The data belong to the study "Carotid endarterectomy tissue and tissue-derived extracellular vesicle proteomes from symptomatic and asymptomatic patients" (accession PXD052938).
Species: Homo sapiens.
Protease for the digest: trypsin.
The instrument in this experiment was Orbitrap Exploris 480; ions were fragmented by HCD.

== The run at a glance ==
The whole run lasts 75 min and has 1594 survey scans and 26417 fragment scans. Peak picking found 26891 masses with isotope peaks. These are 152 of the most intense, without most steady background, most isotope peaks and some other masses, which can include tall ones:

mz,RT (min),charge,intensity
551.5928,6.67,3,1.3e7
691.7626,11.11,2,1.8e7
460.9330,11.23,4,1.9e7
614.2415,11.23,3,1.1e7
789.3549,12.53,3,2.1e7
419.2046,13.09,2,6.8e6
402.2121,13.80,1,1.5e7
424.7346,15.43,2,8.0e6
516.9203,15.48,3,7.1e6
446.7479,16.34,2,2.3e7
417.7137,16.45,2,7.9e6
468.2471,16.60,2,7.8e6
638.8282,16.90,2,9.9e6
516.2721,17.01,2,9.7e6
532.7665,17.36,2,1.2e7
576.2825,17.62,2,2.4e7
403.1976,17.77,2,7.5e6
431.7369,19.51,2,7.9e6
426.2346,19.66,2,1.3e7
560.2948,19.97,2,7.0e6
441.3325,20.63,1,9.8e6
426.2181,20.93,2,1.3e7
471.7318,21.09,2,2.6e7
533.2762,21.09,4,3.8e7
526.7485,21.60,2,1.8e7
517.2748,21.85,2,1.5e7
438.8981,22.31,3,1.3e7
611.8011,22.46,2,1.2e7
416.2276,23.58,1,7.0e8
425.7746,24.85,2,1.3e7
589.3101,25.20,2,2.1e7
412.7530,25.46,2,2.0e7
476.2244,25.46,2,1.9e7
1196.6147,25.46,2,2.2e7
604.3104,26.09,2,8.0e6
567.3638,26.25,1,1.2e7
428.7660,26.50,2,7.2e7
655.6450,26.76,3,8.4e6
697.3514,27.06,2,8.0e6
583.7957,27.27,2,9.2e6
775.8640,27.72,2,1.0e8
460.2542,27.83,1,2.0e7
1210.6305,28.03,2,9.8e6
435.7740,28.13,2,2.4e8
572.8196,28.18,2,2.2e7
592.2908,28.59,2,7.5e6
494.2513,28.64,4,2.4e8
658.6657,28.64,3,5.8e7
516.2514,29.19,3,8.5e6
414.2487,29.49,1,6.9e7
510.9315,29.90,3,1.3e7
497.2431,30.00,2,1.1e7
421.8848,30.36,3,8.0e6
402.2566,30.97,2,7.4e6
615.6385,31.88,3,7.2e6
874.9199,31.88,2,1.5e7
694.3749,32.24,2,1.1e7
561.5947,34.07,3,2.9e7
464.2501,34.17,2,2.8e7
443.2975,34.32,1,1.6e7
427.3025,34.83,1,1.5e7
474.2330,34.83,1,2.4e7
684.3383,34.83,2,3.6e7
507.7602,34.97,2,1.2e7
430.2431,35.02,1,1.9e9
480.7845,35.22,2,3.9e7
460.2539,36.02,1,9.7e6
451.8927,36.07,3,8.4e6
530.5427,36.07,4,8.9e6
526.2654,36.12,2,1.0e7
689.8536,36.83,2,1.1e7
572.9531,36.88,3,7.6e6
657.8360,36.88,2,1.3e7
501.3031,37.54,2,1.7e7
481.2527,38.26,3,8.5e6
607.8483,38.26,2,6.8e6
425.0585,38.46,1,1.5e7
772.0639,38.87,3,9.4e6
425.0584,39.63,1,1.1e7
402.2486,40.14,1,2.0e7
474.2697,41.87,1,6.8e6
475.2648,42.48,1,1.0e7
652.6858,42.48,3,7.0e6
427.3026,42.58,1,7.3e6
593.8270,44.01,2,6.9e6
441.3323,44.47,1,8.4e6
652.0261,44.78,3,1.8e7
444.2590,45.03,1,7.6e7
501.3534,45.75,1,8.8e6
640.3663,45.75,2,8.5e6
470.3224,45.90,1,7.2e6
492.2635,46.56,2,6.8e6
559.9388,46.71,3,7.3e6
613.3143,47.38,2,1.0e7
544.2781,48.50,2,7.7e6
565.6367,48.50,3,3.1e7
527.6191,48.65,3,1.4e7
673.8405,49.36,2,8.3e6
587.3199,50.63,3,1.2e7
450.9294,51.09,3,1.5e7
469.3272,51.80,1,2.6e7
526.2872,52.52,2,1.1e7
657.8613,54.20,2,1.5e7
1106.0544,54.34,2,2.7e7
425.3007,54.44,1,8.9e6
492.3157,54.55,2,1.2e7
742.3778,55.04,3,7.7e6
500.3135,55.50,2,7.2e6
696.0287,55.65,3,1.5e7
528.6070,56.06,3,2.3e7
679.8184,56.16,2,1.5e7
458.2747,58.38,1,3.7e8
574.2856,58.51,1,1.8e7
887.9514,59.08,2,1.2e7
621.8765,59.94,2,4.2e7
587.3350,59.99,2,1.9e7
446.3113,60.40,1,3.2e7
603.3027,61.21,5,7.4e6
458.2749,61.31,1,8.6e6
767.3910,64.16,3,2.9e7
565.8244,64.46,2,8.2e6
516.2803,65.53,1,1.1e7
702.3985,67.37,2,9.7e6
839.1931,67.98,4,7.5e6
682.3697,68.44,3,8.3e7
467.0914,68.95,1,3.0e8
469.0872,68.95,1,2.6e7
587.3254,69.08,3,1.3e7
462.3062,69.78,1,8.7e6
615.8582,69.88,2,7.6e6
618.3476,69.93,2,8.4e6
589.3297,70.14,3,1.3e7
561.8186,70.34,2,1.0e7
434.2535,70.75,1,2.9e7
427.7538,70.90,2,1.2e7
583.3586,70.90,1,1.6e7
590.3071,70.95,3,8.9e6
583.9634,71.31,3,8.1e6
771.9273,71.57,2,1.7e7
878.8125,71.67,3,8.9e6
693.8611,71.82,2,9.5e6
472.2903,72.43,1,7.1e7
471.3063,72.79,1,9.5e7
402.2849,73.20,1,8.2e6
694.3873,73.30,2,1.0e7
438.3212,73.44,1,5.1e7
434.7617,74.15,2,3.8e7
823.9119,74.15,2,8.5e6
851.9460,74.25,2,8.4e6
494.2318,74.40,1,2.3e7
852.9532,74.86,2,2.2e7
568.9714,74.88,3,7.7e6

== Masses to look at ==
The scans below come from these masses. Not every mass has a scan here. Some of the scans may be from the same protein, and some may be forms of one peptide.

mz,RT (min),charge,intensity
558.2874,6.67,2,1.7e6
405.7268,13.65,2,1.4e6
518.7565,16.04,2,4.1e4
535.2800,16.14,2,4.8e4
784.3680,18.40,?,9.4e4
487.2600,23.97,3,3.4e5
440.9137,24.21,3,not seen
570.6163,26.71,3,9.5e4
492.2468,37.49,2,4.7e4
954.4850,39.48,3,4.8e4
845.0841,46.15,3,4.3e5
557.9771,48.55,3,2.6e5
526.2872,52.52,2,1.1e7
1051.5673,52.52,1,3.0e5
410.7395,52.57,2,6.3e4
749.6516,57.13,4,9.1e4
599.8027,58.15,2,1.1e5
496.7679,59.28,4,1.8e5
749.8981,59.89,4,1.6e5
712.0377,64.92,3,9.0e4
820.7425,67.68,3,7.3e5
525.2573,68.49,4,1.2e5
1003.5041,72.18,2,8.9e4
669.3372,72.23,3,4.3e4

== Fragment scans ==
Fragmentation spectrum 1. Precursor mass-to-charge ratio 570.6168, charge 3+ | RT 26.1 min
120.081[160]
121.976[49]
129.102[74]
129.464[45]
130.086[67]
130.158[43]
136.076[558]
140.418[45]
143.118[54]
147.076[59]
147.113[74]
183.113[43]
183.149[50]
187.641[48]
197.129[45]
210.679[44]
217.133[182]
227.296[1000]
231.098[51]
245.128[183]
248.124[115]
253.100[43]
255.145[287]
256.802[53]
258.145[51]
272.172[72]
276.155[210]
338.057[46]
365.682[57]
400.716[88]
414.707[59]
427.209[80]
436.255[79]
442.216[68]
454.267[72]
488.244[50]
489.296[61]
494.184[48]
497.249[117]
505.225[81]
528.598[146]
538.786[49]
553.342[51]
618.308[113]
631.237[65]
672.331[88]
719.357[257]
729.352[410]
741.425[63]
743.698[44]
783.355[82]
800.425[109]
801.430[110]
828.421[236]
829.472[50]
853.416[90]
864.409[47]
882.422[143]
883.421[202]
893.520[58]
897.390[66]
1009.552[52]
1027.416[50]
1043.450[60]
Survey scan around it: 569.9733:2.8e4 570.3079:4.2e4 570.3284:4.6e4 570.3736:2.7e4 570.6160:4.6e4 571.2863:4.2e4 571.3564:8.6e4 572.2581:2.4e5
Peptide: LRTEGDGVYTLNN[Deamidated]EK
Est. probability: 0.75
Other contenders: LRTEGDGVYTLN[Deamidated]NEK [0.20]
The peaks do not settle the modification site.
Source protein: Haptoglobin (HP, P00738)
Fragment matches, taking the likeliest candidate: 147.113 = y1, 276.155 = y2, 505.225 = y4, 618.308 = y5, 719.357 = y6, 882.422 = y7, 672.331 = b6, 729.352 = b7, 828.421 = b8, 129.102 = y1-H2O, 130.086 = y1-NH3, 258.145 = y2-H2O, 864.409 = y7-H2O, 800.425 = a8, 136.076 = Y immonium, 801.430 = a8 isotope

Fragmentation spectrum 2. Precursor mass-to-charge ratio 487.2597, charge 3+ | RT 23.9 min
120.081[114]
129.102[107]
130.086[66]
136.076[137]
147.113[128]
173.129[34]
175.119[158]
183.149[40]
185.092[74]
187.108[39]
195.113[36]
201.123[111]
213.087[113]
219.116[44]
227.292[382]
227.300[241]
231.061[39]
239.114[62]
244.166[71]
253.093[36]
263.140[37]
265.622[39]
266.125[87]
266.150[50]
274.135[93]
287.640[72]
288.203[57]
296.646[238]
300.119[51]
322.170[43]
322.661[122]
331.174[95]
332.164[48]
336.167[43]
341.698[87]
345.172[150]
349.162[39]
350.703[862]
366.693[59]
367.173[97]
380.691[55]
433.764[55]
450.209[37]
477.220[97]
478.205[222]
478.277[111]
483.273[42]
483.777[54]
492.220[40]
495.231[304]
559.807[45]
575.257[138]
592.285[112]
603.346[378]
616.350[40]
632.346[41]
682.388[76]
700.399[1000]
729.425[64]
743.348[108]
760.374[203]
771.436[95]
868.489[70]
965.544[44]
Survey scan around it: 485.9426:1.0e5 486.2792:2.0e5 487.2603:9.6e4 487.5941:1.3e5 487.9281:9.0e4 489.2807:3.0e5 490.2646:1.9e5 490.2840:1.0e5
Peptide: QTHQPPAPN[Deamidated]SLIR
Est. probability: 0.95
Other contenders: none in contention
Source protein: Complement C1q subcomponent subunit C (C1QC, P02747)
Fragment matches: 175.119 = y1, 288.203 = y2, 603.346 = y5, 700.399 = y6, 350.703 = y6(2+), 771.436 = y7, 868.489 = y8, 965.544 = y9, 483.273 = y9(2+), 367.173 = b3, 495.231 = b4, 592.285 = b5, 296.646 = b5(2+), 345.172 = b6(2+), 760.374 = b7, 380.691 = b7(2+), 682.388 = y6-H2O, 341.698 = y6-H2O(2+), 213.087 = b2-NH3, 349.162 = b3-H2O, 477.220 = b4-H2O, 478.205 = b4-NH3, 239.114 = b4-H2O(2+), 575.257 = b5-NH3, 287.640 = b5-H2O(2+), 336.167 = b6-H2O(2+), 743.348 = b7-NH3, 173.129 = int. SL-CO, 195.113 = int. PP, 201.123 = int. SL, 266.125 = int. HQ, 266.150 = int. PPA, 300.119 = int. PN[Deamidated]S

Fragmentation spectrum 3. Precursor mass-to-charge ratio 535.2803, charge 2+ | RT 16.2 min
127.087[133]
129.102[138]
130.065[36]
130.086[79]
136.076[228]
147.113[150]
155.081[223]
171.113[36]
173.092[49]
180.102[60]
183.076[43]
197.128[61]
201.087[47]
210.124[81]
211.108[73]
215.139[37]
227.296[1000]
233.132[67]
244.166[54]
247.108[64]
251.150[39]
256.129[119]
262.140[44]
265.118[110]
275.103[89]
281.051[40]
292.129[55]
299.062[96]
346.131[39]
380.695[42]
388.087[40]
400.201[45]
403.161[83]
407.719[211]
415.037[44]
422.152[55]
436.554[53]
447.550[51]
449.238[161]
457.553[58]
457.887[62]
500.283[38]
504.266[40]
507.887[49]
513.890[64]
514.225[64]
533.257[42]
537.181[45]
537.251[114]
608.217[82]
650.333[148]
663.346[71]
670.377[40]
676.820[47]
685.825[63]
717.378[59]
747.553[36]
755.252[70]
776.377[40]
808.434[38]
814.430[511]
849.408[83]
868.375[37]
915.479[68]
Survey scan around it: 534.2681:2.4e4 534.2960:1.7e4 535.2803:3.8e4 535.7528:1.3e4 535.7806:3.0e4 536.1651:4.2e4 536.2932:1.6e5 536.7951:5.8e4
Peptide: GPTPEEAIQK
Est. probability: 0.90
Other contenders: none in contention
Source protein: Charged multivesicular body protein 4a (CHMP4A, Q9BY43)
Fragment matches: 147.113 = y1, 717.378 = y6, 814.430 = y7, 407.719 = y7(2+), 915.479 = y8, 155.081 = b2, 256.129 = b3, 129.102 = y1-H2O, 130.086 = y1-NH3, 449.238 = y8-H2O(2+), 127.087 = a2

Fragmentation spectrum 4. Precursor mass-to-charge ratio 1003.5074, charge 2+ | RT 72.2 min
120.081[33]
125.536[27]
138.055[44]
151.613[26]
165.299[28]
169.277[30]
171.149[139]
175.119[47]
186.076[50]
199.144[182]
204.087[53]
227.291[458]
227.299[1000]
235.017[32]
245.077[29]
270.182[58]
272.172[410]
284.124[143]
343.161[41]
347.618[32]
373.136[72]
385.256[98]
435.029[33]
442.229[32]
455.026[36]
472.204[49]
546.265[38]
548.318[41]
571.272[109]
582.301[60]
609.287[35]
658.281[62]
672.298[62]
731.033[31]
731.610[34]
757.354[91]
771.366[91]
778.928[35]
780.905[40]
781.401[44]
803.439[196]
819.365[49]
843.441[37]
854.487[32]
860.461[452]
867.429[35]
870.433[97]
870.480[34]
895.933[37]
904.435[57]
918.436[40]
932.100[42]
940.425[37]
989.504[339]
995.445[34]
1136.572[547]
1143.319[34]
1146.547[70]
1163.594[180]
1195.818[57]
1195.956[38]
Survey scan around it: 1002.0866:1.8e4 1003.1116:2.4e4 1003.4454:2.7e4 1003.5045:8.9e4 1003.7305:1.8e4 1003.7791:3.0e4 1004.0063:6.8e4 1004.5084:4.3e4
Peptide: VVAGDEWLFEGPGTYIPR
Est. probability: 0.99
Other contenders: none in contention
Source protein: Major vault protein (MVP, Q14764)
Fragment matches: 175.119 = y1, 272.172 = y2, 385.256 = y3, 548.318 = y4, 803.439 = y7, 860.461 = y8, 989.504 = y9, 1136.572 = y10, 904.435 = y16(2+), 199.144 = b2, 270.182 = b3, 442.229 = b5, 571.272 = b6, 757.354 = b7, 870.433 = b8, 1146.547 = b10, 843.441 = y8-NH3, 171.149 = a2, 245.077 = int. DE, 284.124 = int. EGP, 343.161 = int. VAGD, 373.136 = int. AGDE, 120.081 = F immonium

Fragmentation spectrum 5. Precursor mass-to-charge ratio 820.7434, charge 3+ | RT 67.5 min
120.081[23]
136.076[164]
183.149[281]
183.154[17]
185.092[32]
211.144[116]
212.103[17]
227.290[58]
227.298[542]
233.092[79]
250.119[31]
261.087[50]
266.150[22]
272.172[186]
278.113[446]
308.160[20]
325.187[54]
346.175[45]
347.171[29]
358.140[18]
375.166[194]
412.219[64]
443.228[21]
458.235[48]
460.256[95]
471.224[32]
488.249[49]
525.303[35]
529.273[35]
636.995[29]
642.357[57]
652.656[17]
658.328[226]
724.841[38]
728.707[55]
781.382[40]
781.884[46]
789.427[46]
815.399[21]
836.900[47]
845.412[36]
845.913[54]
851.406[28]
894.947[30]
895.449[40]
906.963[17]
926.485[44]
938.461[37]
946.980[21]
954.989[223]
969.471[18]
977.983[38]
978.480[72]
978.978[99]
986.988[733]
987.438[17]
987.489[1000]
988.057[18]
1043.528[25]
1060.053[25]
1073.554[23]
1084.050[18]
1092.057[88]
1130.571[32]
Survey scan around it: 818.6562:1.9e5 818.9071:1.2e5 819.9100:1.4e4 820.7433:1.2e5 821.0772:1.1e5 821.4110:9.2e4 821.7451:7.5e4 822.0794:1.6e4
Peptide: YNPIPSVQLM[Oxidation]GNGFHFLAGEPR
Est. probability: 0.99
Other contenders: none in contention
Source protein: Complement component C6 (C6, P13671)
Fragment matches: 272.172 = y2, 458.235 = y4, 529.273 = y5, 642.357 = y6, 789.427 = y7, 926.485 = y8, 1073.554 = y9, 1130.571 = y10, 724.841 = y13(2+), 781.382 = y14(2+), 845.412 = y15(2+), 894.947 = y16(2+), 938.461 = y17(2+), 986.988 = y18(2+), 1043.528 = y19(2+), 1092.057 = y20(2+), 278.113 = b2, 375.166 = b3, 488.249 = b4, 836.900 = y15-NH3(2+), 954.989 = y18-CH4SO(2+), 977.983 = y18-H2O(2+), 978.480 = y18-NH3(2+), 1060.053 = y20-CH4SO(2+), 261.087 = b2-NH3, 358.140 = b3-NH3, 471.224 = b4-NH3, 250.119 = a2, 347.171 = a3, 460.256 = a4, 183.149 = int. PI-CO, 185.092 = int. PS, 211.144 = int. PI, 212.103 = int. NP, 325.187 = int. NPI, 412.219 = int. PSVQ, 525.303 = int. PSVQL, 120.081 = F immonium, 136.076 = Y immonium, 781.884 = y14(2+) isotope, 845.913 = y15(2+) isotope, 895.449 = y16(2+) isotope, 978.978 = y18-NH3(2+) isotope, 987.489 = y18(2+) isotope

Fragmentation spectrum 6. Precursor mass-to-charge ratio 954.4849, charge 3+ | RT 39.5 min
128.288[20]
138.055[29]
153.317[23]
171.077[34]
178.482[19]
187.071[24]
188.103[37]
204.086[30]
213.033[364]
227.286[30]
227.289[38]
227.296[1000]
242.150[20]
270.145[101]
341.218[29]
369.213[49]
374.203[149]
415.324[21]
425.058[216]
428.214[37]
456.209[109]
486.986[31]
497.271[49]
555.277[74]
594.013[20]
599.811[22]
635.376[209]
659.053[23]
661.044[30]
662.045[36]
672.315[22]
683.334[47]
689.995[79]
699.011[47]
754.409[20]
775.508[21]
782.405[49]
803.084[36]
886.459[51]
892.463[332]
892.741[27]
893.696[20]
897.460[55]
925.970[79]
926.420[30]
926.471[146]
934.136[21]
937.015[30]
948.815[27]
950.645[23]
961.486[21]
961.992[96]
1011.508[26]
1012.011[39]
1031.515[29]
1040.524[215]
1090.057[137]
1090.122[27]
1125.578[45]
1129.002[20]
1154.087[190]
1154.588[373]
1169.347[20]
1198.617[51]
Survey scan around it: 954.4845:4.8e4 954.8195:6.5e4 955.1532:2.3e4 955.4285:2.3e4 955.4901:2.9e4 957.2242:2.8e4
Peptide: GEP[Oxidation]GVVGAVGTAGPSGPSGLP[Oxidation]GERGAAGIP[Oxidation]GGK
Est. probability: 0.40
Other contenders: another sequence or form [0.60]
Source protein: Collagen alpha-2(I) chain (COL1A2, P08123), if the peptide is right
Fragment matches: 374.203 = y4, 1198.617 = y13, 599.811 = y13(2+), 897.460 = y20(2+), 925.970 = y21(2+), 961.486 = y22(2+), 1012.011 = y23(2+), 1040.524 = y24(2+), 1090.057 = y25(2+), 1125.578 = y26(2+), 1154.087 = y27(2+), 892.463 = y31(3+), 187.071 = b2, 456.209 = b5, 555.277 = b6, 683.334 = b8, 782.405 = b9, 1011.508 = b12, 1031.515 = y24-H2O(2+), 428.214 = a5, 754.409 = a9, 948.815 = precursor-NH3(3+), 242.150 = int. AGI, 270.145 = int. P[Oxidation]GV, 369.213 = int. P[Oxidation]GVV, 497.271 = int. P[Oxidation]GVVGA, 926.471 = y21(2+) isotope, 1154.588 = y27(2+) isotope

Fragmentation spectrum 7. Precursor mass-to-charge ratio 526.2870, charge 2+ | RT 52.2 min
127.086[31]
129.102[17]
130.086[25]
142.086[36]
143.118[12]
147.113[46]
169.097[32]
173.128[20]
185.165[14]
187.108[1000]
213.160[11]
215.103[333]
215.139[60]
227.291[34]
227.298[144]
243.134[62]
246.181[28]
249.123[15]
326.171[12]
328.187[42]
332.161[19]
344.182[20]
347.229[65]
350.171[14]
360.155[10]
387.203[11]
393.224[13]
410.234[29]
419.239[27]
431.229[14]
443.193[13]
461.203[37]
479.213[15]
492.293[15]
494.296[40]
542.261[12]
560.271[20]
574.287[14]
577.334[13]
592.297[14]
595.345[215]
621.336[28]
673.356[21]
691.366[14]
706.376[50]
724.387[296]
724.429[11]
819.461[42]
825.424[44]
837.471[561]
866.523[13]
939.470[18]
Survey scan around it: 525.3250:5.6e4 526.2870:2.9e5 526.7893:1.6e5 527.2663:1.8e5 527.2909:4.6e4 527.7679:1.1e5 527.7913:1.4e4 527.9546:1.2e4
Peptide: DVLETFTVK
Est. probability: 0.99
Other contenders: none in contention
Source protein: CD9 antigen (CD9, P21926)
Fragment matches: 147.113 = y1, 246.181 = y2, 347.229 = y3, 494.296 = y4, 595.345 = y5, 724.387 = y6, 837.471 = y7, 419.239 = y7(2+), 215.103 = b2, 328.187 = b3, 129.102 = y1-H2O, 130.086 = y1-NH3, 577.334 = y5-H2O, 706.376 = y6-H2O, 819.461 = y7-H2O, 410.234 = y7-H2O(2+), 187.108 = a2, 185.165 = int. VL-CO, 213.160 = int. VL, 215.139 = int. LE-CO, 243.134 = int. LE, 249.123 = int. TF, 326.171 = int. LET-H2O, 332.161 = int. TFT-H2O, 344.182 = int. LET, 350.171 = int. TFT, 479.213 = int. ETFT

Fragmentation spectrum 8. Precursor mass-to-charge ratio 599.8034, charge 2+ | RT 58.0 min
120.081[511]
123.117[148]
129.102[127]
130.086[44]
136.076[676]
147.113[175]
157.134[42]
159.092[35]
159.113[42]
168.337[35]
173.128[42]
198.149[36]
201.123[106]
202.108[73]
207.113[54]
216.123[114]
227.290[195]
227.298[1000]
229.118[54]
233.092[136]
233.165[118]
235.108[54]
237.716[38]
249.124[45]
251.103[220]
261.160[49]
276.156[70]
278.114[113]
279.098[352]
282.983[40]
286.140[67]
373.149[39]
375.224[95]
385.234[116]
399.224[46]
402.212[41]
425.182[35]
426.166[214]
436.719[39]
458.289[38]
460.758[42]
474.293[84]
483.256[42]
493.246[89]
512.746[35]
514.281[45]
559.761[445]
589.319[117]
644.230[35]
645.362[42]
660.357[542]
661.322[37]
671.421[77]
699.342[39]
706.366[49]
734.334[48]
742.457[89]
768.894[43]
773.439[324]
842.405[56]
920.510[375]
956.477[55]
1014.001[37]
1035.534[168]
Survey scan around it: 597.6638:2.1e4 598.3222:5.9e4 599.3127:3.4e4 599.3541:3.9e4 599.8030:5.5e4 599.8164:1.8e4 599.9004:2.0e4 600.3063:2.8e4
Peptide: YN[Deamidated]FIADVVEK
Est. probability: 0.99
Other contenders: none in contention
Source protein: Serine protease HTRA1 (HTRA1, Q92743) (or a close relative)
Fragment matches: 147.113 = y1, 276.156 = y2, 375.224 = y3, 474.293 = y4, 589.319 = y5, 660.357 = y6, 773.439 = y7, 920.510 = y8, 460.758 = y8(2+), 1035.534 = y9, 279.098 = b2, 426.166 = b3, 129.102 = y1-H2O, 130.086 = y1-NH3, 251.103 = a2, 201.123 = int. VE-CO, 229.118 = int. VE, 233.165 = int. FI-CO, 261.160 = int. FI, 286.140 = int. ADV, 399.224 = int. IADV, 120.081 = F immonium, 136.076 = Y immonium

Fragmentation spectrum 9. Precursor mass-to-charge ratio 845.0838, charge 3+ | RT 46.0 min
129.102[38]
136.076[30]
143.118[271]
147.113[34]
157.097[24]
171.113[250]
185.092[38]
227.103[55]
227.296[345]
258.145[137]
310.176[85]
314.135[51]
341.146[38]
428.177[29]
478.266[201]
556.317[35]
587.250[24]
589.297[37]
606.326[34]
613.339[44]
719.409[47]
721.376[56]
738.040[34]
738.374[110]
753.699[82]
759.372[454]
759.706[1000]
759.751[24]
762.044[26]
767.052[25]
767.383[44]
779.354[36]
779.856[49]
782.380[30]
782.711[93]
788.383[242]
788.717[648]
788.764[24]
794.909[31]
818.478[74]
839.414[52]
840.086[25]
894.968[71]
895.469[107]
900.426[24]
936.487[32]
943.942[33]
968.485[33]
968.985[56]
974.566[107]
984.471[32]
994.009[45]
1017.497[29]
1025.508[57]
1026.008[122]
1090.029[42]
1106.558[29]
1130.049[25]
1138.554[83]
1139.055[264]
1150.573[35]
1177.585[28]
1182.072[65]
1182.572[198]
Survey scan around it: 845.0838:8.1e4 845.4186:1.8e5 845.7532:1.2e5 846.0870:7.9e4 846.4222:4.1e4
Peptide: AVSPENM[Oxidation]VTFSENHGVVIQPAYK
Est. probability: 0.99
Other contenders: none in contention
Source protein: OX-2 membrane glycoprotein (CD200, P41217)
Fragment matches: 147.113 = y1, 310.176 = y2, 478.266 = y4, 606.326 = y5, 719.409 = y6, 818.478 = y7, 974.566 = y9, 556.317 = y10(2+), 613.339 = y11(2+), 721.376 = y13(2+), 794.909 = y14(2+), 894.968 = y16(2+), 968.485 = y17(2+), 1025.508 = y18(2+), 1090.029 = y19(2+), 1138.554 = y20(2+), 759.372 = y20(3+), 1182.072 = y21(2+), 788.383 = y21(3+), 171.113 = b2, 258.145 = b3, 129.102 = y1-H2O, 589.297 = y5-NH3, 936.487 = y17-CH4SO(2+), 1106.558 = y20-CH4SO(2+), 1130.049 = y20-NH3(2+), 143.118 = a2, 839.414 = precursor-NH3(3+), 314.135 = int. SPE, 341.146 = int. PEN, 428.177 = int. SPEN, 587.250 = int. PENM[Oxidation]V, 136.076 = Y immonium, 759.706 = y20(3+) isotope, 788.717 = y21(3+) isotope, 895.469 = y16(2+) isotope, 968.985 = y17(2+) isotope, 1026.008 = y18(2+) isotope

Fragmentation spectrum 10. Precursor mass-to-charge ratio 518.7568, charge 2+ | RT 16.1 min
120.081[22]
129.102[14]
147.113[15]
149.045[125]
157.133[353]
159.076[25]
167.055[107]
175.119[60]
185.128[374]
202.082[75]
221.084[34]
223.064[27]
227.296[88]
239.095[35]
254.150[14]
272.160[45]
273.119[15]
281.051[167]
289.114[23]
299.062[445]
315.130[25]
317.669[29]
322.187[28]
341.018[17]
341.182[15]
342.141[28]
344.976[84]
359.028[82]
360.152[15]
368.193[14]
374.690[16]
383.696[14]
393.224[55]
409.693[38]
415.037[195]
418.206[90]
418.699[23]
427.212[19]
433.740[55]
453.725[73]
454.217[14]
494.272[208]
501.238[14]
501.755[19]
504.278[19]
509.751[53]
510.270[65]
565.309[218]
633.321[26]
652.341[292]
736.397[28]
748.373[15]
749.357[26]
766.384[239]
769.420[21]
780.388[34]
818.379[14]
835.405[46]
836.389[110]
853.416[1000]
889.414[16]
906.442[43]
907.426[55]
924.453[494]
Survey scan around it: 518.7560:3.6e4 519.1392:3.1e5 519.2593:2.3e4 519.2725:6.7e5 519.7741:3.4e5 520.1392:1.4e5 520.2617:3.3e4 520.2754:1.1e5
Peptide: QQFEETVR
Est. probability: 0.90
Other contenders: none in contention
Source protein: Golgin subfamily A member 7 (GOLGA7, Q7Z5G4)
Fragment matches: 175.119 = y1, 504.278 = y4, 633.321 = y5, 780.388 = y6, 509.751 = precursor-H2O(2+), 120.081 = F immonium
Probably co-isolated: IASNSATAFR [z=2] - 185.128 = b2, 272.160 = b3, 322.187 = y2, 393.224 = y3, 494.272 = y4, 565.309 = y5, 652.341 = y6, 766.384 = y7, 853.416 = y8, 924.453 = y9

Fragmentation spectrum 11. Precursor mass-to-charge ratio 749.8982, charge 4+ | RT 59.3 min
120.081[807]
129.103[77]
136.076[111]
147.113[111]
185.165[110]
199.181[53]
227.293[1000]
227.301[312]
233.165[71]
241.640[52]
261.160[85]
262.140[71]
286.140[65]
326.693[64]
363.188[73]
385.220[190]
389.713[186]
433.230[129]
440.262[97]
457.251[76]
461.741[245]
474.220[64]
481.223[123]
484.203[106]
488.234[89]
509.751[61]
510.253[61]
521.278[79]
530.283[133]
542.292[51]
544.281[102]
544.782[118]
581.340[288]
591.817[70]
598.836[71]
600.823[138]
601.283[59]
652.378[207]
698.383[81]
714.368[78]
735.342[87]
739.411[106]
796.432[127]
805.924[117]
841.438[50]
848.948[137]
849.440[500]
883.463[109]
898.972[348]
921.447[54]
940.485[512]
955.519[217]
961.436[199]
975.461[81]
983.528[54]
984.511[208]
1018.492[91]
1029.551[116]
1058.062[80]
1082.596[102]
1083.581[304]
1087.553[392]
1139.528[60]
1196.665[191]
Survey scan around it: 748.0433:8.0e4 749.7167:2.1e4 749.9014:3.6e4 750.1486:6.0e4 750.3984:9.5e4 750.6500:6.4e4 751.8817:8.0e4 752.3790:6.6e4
Peptide: REVPVASGSGFIVSEDGLIVTNAHVVTN[Deamidated]K
Est. probability: 0.98
Other contenders: none in contention
Source protein: Serine protease HTRA1 (HTRA1, Q92743)
Fragment matches: 147.113 = y1, 262.140 = y2, 363.188 = y3, 698.383 = y6, 984.511 = y9, 1083.581 = y10, 542.292 = y10(2+), 1196.665 = y11, 598.836 = y11(2+), 805.924 = y15(2+), 849.440 = y16(2+), 898.972 = y17(2+), 955.519 = y18(2+), 385.220 = b3, 241.640 = b4(2+), 581.340 = b5, 652.378 = b6, 326.693 = b6(2+), 739.411 = b7, 796.432 = b8, 883.463 = b9, 940.485 = b10, 1087.553 = b11, 544.281 = b11(2+), 600.823 = b12(2+), 129.103 = y1-H2O, 389.713 = b8-H2O(2+), 433.230 = b9-H2O(2+), 461.741 = b10-H2O(2+), 591.817 = b12-H2O(2+), 233.165 = int. FI-CO, 261.160 = int. FI, 286.140 = int. DGL, 120.081 = F immonium, 544.782 = b11(2+) isotope

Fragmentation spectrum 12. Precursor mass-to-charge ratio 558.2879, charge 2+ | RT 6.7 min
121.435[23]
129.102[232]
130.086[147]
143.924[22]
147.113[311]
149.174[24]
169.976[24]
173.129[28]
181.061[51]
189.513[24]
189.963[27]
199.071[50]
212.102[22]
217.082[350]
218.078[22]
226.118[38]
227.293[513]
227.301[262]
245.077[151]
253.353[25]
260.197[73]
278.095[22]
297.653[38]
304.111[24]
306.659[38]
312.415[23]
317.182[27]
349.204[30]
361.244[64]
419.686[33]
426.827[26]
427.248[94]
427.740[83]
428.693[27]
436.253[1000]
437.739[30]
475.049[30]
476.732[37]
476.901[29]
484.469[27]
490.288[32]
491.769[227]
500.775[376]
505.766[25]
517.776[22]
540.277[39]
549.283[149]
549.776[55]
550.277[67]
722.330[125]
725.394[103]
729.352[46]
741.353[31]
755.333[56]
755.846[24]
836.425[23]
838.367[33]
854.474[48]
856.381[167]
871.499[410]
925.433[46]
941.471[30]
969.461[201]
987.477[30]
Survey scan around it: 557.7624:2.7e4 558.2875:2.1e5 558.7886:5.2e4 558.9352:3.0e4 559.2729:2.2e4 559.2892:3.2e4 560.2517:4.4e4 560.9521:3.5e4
Peptide: DEPQRETLK
Est. probability: 0.99
Other contenders: none in contention
Source protein: CD9 antigen (CD9, P21926)
Fragment matches: 147.113 = y1, 260.197 = y2, 361.244 = y3, 490.288 = y4, 871.499 = y7, 436.253 = y7(2+), 500.775 = y8(2+), 245.077 = b2, 755.333 = b6, 856.381 = b7, 428.693 = b7(2+), 969.461 = b8, 129.102 = y1-H2O, 130.086 = y1-NH3, 854.474 = y7-NH3, 427.248 = y7-H2O(2+), 427.740 = y7-NH3(2+), 491.769 = y8-H2O(2+), 838.367 = b7-H2O, 419.686 = b7-H2O(2+), 217.082 = a2, 941.471 = a8, 549.283 = precursor-H2O(2+), 549.776 = precursor-NH3(2+), 226.118 = int. PQ, 725.394 = int. PQRETL, 550.277 = precursor-NH3(2+) isotope

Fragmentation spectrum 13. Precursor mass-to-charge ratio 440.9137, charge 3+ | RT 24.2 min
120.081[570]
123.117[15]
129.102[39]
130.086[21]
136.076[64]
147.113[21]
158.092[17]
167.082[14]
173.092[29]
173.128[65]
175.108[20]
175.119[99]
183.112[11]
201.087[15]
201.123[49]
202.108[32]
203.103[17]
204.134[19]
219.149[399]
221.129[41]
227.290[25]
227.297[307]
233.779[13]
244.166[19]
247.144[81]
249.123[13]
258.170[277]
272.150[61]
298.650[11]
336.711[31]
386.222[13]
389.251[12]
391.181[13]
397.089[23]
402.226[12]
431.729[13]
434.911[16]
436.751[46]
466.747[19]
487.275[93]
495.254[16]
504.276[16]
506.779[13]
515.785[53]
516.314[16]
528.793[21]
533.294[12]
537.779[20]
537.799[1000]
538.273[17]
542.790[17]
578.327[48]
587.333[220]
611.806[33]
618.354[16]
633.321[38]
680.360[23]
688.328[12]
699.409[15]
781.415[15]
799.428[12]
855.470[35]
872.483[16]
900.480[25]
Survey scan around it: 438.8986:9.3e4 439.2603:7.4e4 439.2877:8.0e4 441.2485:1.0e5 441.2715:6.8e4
Peptide: FVTTAEREIVR
Est. probability: 0.99
Other contenders: none in contention
Source protein: Actin, aortic smooth muscle (ACTA2, P62736) (or a close relative)
Fragment matches: 175.119 = y1, 516.314 = y4, 336.711 = y5(2+), 436.751 = y7(2+), 487.275 = y8(2+), 537.799 = y9(2+), 587.333 = y10(2+), 247.144 = b2, 158.092 = y1-NH3, 855.470 = y7-NH3, 528.793 = y9-H2O(2+), 578.327 = y10-H2O(2+), 219.149 = a2, 434.911 = precursor-H2O(3+), 173.092 = int. TA, 173.128 = int. VT-CO, 175.108 = int. TT-CO, 183.112 = int. VT-H2O, 201.087 = int. AE, 201.123 = int. VT, 203.103 = int. TT, 120.081 = F immonium

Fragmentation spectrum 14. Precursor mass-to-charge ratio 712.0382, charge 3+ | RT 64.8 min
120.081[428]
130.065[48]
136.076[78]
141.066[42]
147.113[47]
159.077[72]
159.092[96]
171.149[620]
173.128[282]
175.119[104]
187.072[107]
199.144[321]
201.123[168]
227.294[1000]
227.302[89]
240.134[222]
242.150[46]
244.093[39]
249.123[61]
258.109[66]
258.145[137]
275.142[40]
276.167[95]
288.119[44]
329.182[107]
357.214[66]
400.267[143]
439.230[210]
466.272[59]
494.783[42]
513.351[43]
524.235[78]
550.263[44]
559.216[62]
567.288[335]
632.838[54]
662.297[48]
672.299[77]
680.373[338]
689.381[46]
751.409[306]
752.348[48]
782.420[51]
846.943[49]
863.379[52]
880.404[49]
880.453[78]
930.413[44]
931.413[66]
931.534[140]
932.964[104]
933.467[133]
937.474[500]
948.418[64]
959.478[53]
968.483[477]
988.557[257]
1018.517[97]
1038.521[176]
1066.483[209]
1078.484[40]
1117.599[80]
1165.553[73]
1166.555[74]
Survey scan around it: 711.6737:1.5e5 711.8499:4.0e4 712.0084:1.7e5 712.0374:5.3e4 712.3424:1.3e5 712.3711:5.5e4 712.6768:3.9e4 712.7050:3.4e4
Compared with scan 4, this peptide measures about 128.09 Da heavier. Recurring here: scan 4's b2. Shifted by that mass: scan 4's y2 to 400.267 (y3 here), y3 to 513.351 (y4 here), y7 to 931.534 (y8 here), y8 to 988.557 (y9 here), y9 to 1117.599 (y10 here).
Peptide: VVAGDEWLFEGPGTYIPRK
Est. probability: 0.99
Other contenders: none in contention
Source protein: Major vault protein (MVP, Q14764)
Fragment matches: 147.113 = y1, 400.267 = y3, 513.351 = y4, 931.534 = y8, 466.272 = y8(2+), 988.557 = y9, 494.783 = y9(2+), 1117.599 = y10, 632.838 = y11(2+), 689.381 = y12(2+), 782.420 = y13(2+), 846.943 = y14(2+), 932.964 = y16(2+), 968.483 = y17(2+), 199.144 = b2, 680.373 = y12-H2O(2+), 959.478 = y17-H2O(2+), 171.149 = a2, 244.093 = int. AGD, 120.081 = F immonium, 136.076 = Y immonium, 159.092 = W immonium, 933.467 = y16(2+) isotope

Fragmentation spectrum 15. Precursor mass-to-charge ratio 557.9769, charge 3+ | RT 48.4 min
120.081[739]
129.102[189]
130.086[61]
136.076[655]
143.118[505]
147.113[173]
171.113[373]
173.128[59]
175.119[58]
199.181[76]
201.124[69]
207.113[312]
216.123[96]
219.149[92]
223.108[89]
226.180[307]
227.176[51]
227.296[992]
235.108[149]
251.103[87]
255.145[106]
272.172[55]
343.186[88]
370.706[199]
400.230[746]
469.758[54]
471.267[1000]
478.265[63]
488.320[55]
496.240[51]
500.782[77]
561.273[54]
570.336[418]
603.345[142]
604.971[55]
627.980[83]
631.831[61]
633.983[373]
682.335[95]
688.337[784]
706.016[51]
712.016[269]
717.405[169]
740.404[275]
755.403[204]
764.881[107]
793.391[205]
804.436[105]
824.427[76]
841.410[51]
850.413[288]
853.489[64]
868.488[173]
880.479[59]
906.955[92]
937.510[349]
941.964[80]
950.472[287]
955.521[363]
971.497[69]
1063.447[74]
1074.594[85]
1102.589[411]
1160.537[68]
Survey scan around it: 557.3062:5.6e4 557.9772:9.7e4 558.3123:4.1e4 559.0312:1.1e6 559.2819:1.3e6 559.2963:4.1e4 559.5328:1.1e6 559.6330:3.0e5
Peptide: GLVRAEELSFVAGAPR
Est. probability: 0.99
Other contenders: none in contention
Source protein: Integrin alpha-7 (ITGA7, Q13683)
Fragment matches: 175.119 = y1, 272.172 = y2, 400.230 = y4, 471.267 = y5, 570.336 = y6, 717.405 = y7, 804.436 = y8, 171.113 = b2, 755.403 = b7, 868.488 = b8, 955.521 = b9, 478.265 = b9(2+), 1102.589 = b10, 255.145 = y2-NH3, 937.510 = b9-H2O, 740.404 = b15-H2O(2+), 143.118 = a2, 1074.594 = a10, 173.128 = int. LS-CO, 201.124 = int. LS, 207.113 = int. SF-CO, 235.108 = int. SF, 120.081 = F immonium

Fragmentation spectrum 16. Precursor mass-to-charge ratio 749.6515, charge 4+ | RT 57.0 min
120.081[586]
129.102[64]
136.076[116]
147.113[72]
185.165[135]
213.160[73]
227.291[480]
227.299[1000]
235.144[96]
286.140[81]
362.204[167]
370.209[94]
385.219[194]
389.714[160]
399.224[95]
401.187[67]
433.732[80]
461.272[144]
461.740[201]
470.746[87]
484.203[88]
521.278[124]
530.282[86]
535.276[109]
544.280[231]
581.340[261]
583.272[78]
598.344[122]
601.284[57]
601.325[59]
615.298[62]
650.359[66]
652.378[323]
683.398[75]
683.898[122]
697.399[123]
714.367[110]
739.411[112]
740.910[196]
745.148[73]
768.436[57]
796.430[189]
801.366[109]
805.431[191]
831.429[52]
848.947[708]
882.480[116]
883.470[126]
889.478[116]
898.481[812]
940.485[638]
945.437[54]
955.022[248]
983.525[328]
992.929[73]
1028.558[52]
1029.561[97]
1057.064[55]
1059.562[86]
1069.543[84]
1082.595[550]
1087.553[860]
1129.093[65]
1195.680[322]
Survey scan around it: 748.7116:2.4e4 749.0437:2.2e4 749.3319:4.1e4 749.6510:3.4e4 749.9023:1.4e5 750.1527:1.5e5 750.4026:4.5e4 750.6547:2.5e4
Compared with scan 11, this peptide measures about 0.99 Da lighter. Recurring here: scan 11's b6, b7, b8, b9, b10, b11, b11(2+) and y1. Shifted by that mass: that scan's y3 to 362.204, y6 to 697.399, y9 to 983.525, y10 to 1082.595, y11 to 1195.680.
Peptide: REVPVASGSGFIVSEDGLIVTNAHVVTNK
Est. probability: 0.99
Other contenders: none in contention
Source protein: Serine protease HTRA1 (HTRA1, Q92743)
Fragment matches: 147.113 = y1, 362.204 = y3, 461.272 = y4, 697.399 = y6, 768.436 = y7, 882.480 = y8, 983.525 = y9, 1082.595 = y10, 1195.680 = y11, 598.344 = y11(2+), 683.398 = y13(2+), 740.910 = y14(2+), 805.431 = y15(2+), 848.947 = y16(2+), 898.481 = y17(2+), 955.022 = y18(2+), 1028.558 = y19(2+), 1057.064 = y20(2+), 1129.093 = y22(2+), 385.219 = b3, 581.340 = b5, 652.378 = b6, 739.411 = b7, 370.209 = b7(2+), 796.430 = b8, 883.470 = b9, 940.485 = b10, 470.746 = b10(2+), 1087.553 = b11, 544.280 = b11(2+), 650.359 = b13(2+), 129.102 = y1-H2O, 889.478 = y17-H2O(2+), 389.714 = b8-H2O(2+), 461.740 = b10-H2O(2+), 1069.543 = b11-H2O, 535.276 = b11-H2O(2+), 1059.562 = a11, 745.148 = precursor-H2O(4+), 185.165 = int. IV-CO, 213.160 = int. IV, 286.140 = int. DGL, 399.224 = int. DGLI, 120.081 = F immonium, 683.898 = y13(2+) isotope

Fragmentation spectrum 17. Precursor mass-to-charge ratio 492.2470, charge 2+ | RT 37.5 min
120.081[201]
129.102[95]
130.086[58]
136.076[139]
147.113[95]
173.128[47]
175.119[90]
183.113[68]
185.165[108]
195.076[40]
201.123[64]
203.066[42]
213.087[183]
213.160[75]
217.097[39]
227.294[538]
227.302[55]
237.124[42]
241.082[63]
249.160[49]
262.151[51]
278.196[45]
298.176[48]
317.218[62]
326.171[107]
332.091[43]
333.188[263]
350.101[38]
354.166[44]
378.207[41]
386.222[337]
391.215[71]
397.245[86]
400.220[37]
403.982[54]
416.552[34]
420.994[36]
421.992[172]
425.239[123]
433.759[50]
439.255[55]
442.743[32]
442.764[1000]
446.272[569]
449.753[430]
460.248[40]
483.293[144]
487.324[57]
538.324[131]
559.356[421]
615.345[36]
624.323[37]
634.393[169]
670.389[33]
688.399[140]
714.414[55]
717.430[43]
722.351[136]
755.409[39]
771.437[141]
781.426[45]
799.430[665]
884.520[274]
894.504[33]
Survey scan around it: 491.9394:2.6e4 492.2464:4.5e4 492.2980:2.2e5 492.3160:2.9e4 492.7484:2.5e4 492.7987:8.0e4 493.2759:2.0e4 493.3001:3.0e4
Peptide: DSM[Oxidation]FGIAVK
Est. probability: 0.90
Other contenders: none in contention
Source protein: Integrin alpha-6 (ITGA6, P23229)
Fragment matches: 147.113 = y1, 317.218 = y3, 487.324 = y5, 634.393 = y6, 781.426 = y7, 391.215 = y7(2+), 203.066 = b2, 350.101 = b3, 129.102 = y1-H2O, 130.086 = y1-NH3, 717.430 = y7-CH4SO, 332.091 = b3-H2O, 460.248 = precursor-CH4SO(2+), 120.081 = F immonium

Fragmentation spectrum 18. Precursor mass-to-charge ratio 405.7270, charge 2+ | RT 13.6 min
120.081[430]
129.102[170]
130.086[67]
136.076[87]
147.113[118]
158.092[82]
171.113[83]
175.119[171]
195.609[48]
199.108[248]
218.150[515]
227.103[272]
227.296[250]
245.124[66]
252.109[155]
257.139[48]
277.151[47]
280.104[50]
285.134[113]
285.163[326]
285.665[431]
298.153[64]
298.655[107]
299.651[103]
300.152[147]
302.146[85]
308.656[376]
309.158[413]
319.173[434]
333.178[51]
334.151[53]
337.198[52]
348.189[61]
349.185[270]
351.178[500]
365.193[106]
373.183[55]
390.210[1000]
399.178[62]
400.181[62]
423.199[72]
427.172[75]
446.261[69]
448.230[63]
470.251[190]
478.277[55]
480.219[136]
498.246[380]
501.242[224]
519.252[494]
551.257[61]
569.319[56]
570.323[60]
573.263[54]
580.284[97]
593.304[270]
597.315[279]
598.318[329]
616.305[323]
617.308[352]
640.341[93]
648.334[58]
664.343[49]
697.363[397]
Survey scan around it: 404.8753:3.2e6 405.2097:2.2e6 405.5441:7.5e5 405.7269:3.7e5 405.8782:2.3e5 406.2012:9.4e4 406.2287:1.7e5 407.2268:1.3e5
Peptide: LGGHLDAK
Est. probability: 0.99
Other contenders: none in contention
Source protein: Haptoglobin (HP, P00738) (or a close relative)
Fragment matches: 147.113 = y1, 218.150 = y2, 333.178 = y3, 446.261 = y4, 640.341 = y6, 697.363 = y7, 349.185 = y7(2+), 171.113 = b2, 365.193 = b4, 478.277 = b5, 593.304 = b6, 664.343 = b7, 129.102 = y1-H2O, 130.086 = y1-NH3, 337.198 = a4

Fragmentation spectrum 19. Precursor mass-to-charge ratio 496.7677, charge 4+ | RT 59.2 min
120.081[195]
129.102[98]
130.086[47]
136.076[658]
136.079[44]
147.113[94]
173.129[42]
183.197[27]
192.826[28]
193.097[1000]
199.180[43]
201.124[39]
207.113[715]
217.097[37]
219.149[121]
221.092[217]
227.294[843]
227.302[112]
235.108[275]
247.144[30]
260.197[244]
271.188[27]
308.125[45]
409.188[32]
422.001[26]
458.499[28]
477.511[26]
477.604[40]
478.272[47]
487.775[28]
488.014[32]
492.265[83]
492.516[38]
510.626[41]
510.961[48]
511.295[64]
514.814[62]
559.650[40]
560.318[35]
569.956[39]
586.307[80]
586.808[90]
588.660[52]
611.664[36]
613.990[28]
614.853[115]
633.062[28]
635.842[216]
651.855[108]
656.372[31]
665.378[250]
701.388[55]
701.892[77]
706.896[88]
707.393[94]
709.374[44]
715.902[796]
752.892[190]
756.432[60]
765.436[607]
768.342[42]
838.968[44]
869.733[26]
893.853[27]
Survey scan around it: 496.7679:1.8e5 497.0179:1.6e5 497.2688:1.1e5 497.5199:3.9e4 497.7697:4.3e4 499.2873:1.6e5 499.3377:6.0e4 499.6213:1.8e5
Peptide: GYSFVTTAEREIVRDIK
Est. probability: 0.99
Other contenders: none in contention
Source protein: Actin, aortic smooth muscle (ACTA2, P62736) (or a close relative)
Fragment matches: 147.113 = y1, 260.197 = y2, 514.814 = y8(2+), 614.853 = y10(2+), 665.378 = y11(2+), 715.902 = y12(2+), 477.604 = y12(3+), 765.436 = y13(2+), 510.626 = y13(3+), 838.968 = y14(2+), 559.650 = y14(3+), 588.660 = y15(3+), 221.092 = b2, 308.125 = b3, 129.102 = y1-H2O, 130.086 = y1-NH3, 656.372 = y11-H2O(2+), 706.896 = y12-H2O(2+), 707.393 = y12-NH3(2+), 756.432 = y13-H2O(2+), 193.097 = a2, 492.265 = precursor-H2O(4+), 492.516 = precursor-NH3(4+), 173.129 = int. VT-CO, 201.124 = int. VT, 207.113 = int. SF-CO, 217.097 = int. SF-H2O, 219.149 = int. FV-CO, 235.108 = int. SF, 247.144 = int. FV, 120.081 = F immonium, 136.076 = Y immonium, 510.961 = y13(3+) isotope, 511.295 = y13(3+) 2nd isotope

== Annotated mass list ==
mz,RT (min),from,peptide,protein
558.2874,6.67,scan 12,DEPQRETLK,CD9
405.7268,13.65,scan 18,LGGHLDAK,HP (or a close relative)
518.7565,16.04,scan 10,QQFEETVR,GOLGA7
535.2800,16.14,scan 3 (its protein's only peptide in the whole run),GPTPEEAIQK,CHMP4A (rests on one peptide)
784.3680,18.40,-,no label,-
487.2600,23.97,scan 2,QTHQPPAPN[Deamidated]SLIR,C1QC
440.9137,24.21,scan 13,FVTTAEREIVR,ACTA2 (or a close relative)
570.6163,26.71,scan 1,LRTEGDGVYTLNN[Deamidated]EK (site uncertain),HP
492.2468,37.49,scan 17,DSM[Oxidation]FGIAVK,ITGA6
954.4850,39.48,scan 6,GEP[Oxidation]GVVGAVGTAGPSGPSGLP[Oxidation]GERGAAGIP[Oxidation]GGK (only a guess),"COL1A2, if the peptide is right"
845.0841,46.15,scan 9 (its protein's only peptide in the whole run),AVSPENM[Oxidation]VTFSENHGVVIQPAYK,CD200 (rests on one peptide)
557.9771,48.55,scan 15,GLVRAEELSFVAGAPR,ITGA7
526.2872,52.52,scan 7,DVLETFTVK,CD9
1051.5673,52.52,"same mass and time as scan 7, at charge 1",DVLETFTVK,CD9
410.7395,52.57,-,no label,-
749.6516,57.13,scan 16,REVPVASGSGFIVSEDGLIVTNAHVVTNK,HTRA1
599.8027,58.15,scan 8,YN[Deamidated]FIADVVEK,HTRA1 (or a close relative)
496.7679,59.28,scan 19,GYSFVTTAEREIVRDIK,ACTA2 (or a close relative)
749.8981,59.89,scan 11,REVPVASGSGFIVSEDGLIVTNAHVVTN[Deamidated]K,HTRA1
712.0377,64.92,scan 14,VVAGDEWLFEGPGTYIPRK,MVP
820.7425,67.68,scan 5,YNPIPSVQLM[Oxidation]GNGFHFLAGEPR,C6
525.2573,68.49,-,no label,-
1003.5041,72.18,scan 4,VVAGDEWLFEGPGTYIPR,MVP
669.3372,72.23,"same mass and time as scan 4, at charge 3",VVAGDEWLFEGPGTYIPR,MVP

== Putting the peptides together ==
- Scans 1 and 18: 2 peptides of Haptoglobin (HP, P00738). These scans cover residues 117-131 and 163-170 of its 406 residues. 1 of the peptides could also come from a close relative.
- Scans 4 and 14: 2 peptides of Major vault protein (MVP, Q14764). These scans cover residues 137-155 of its 893 residues.
- Scans 7 and 12: 2 peptides of CD9 antigen (CD9, P21926). These scans cover residues 136-144 and 171-179 of its 228 residues.
- Scans 8, 11 and 16: 2 peptides of Serine protease HTRA1 (HTRA1, Q92743). These scans cover residues 169-178 and 197-225 of its 480 residues. 1 of the peptides could also come from a close relative.
- Scans 13 and 19: 2 peptides of Actin, aortic smooth muscle (ACTA2, P62736). These scans cover residues 199-215 of its 377 residues. Each could also come from a close relative.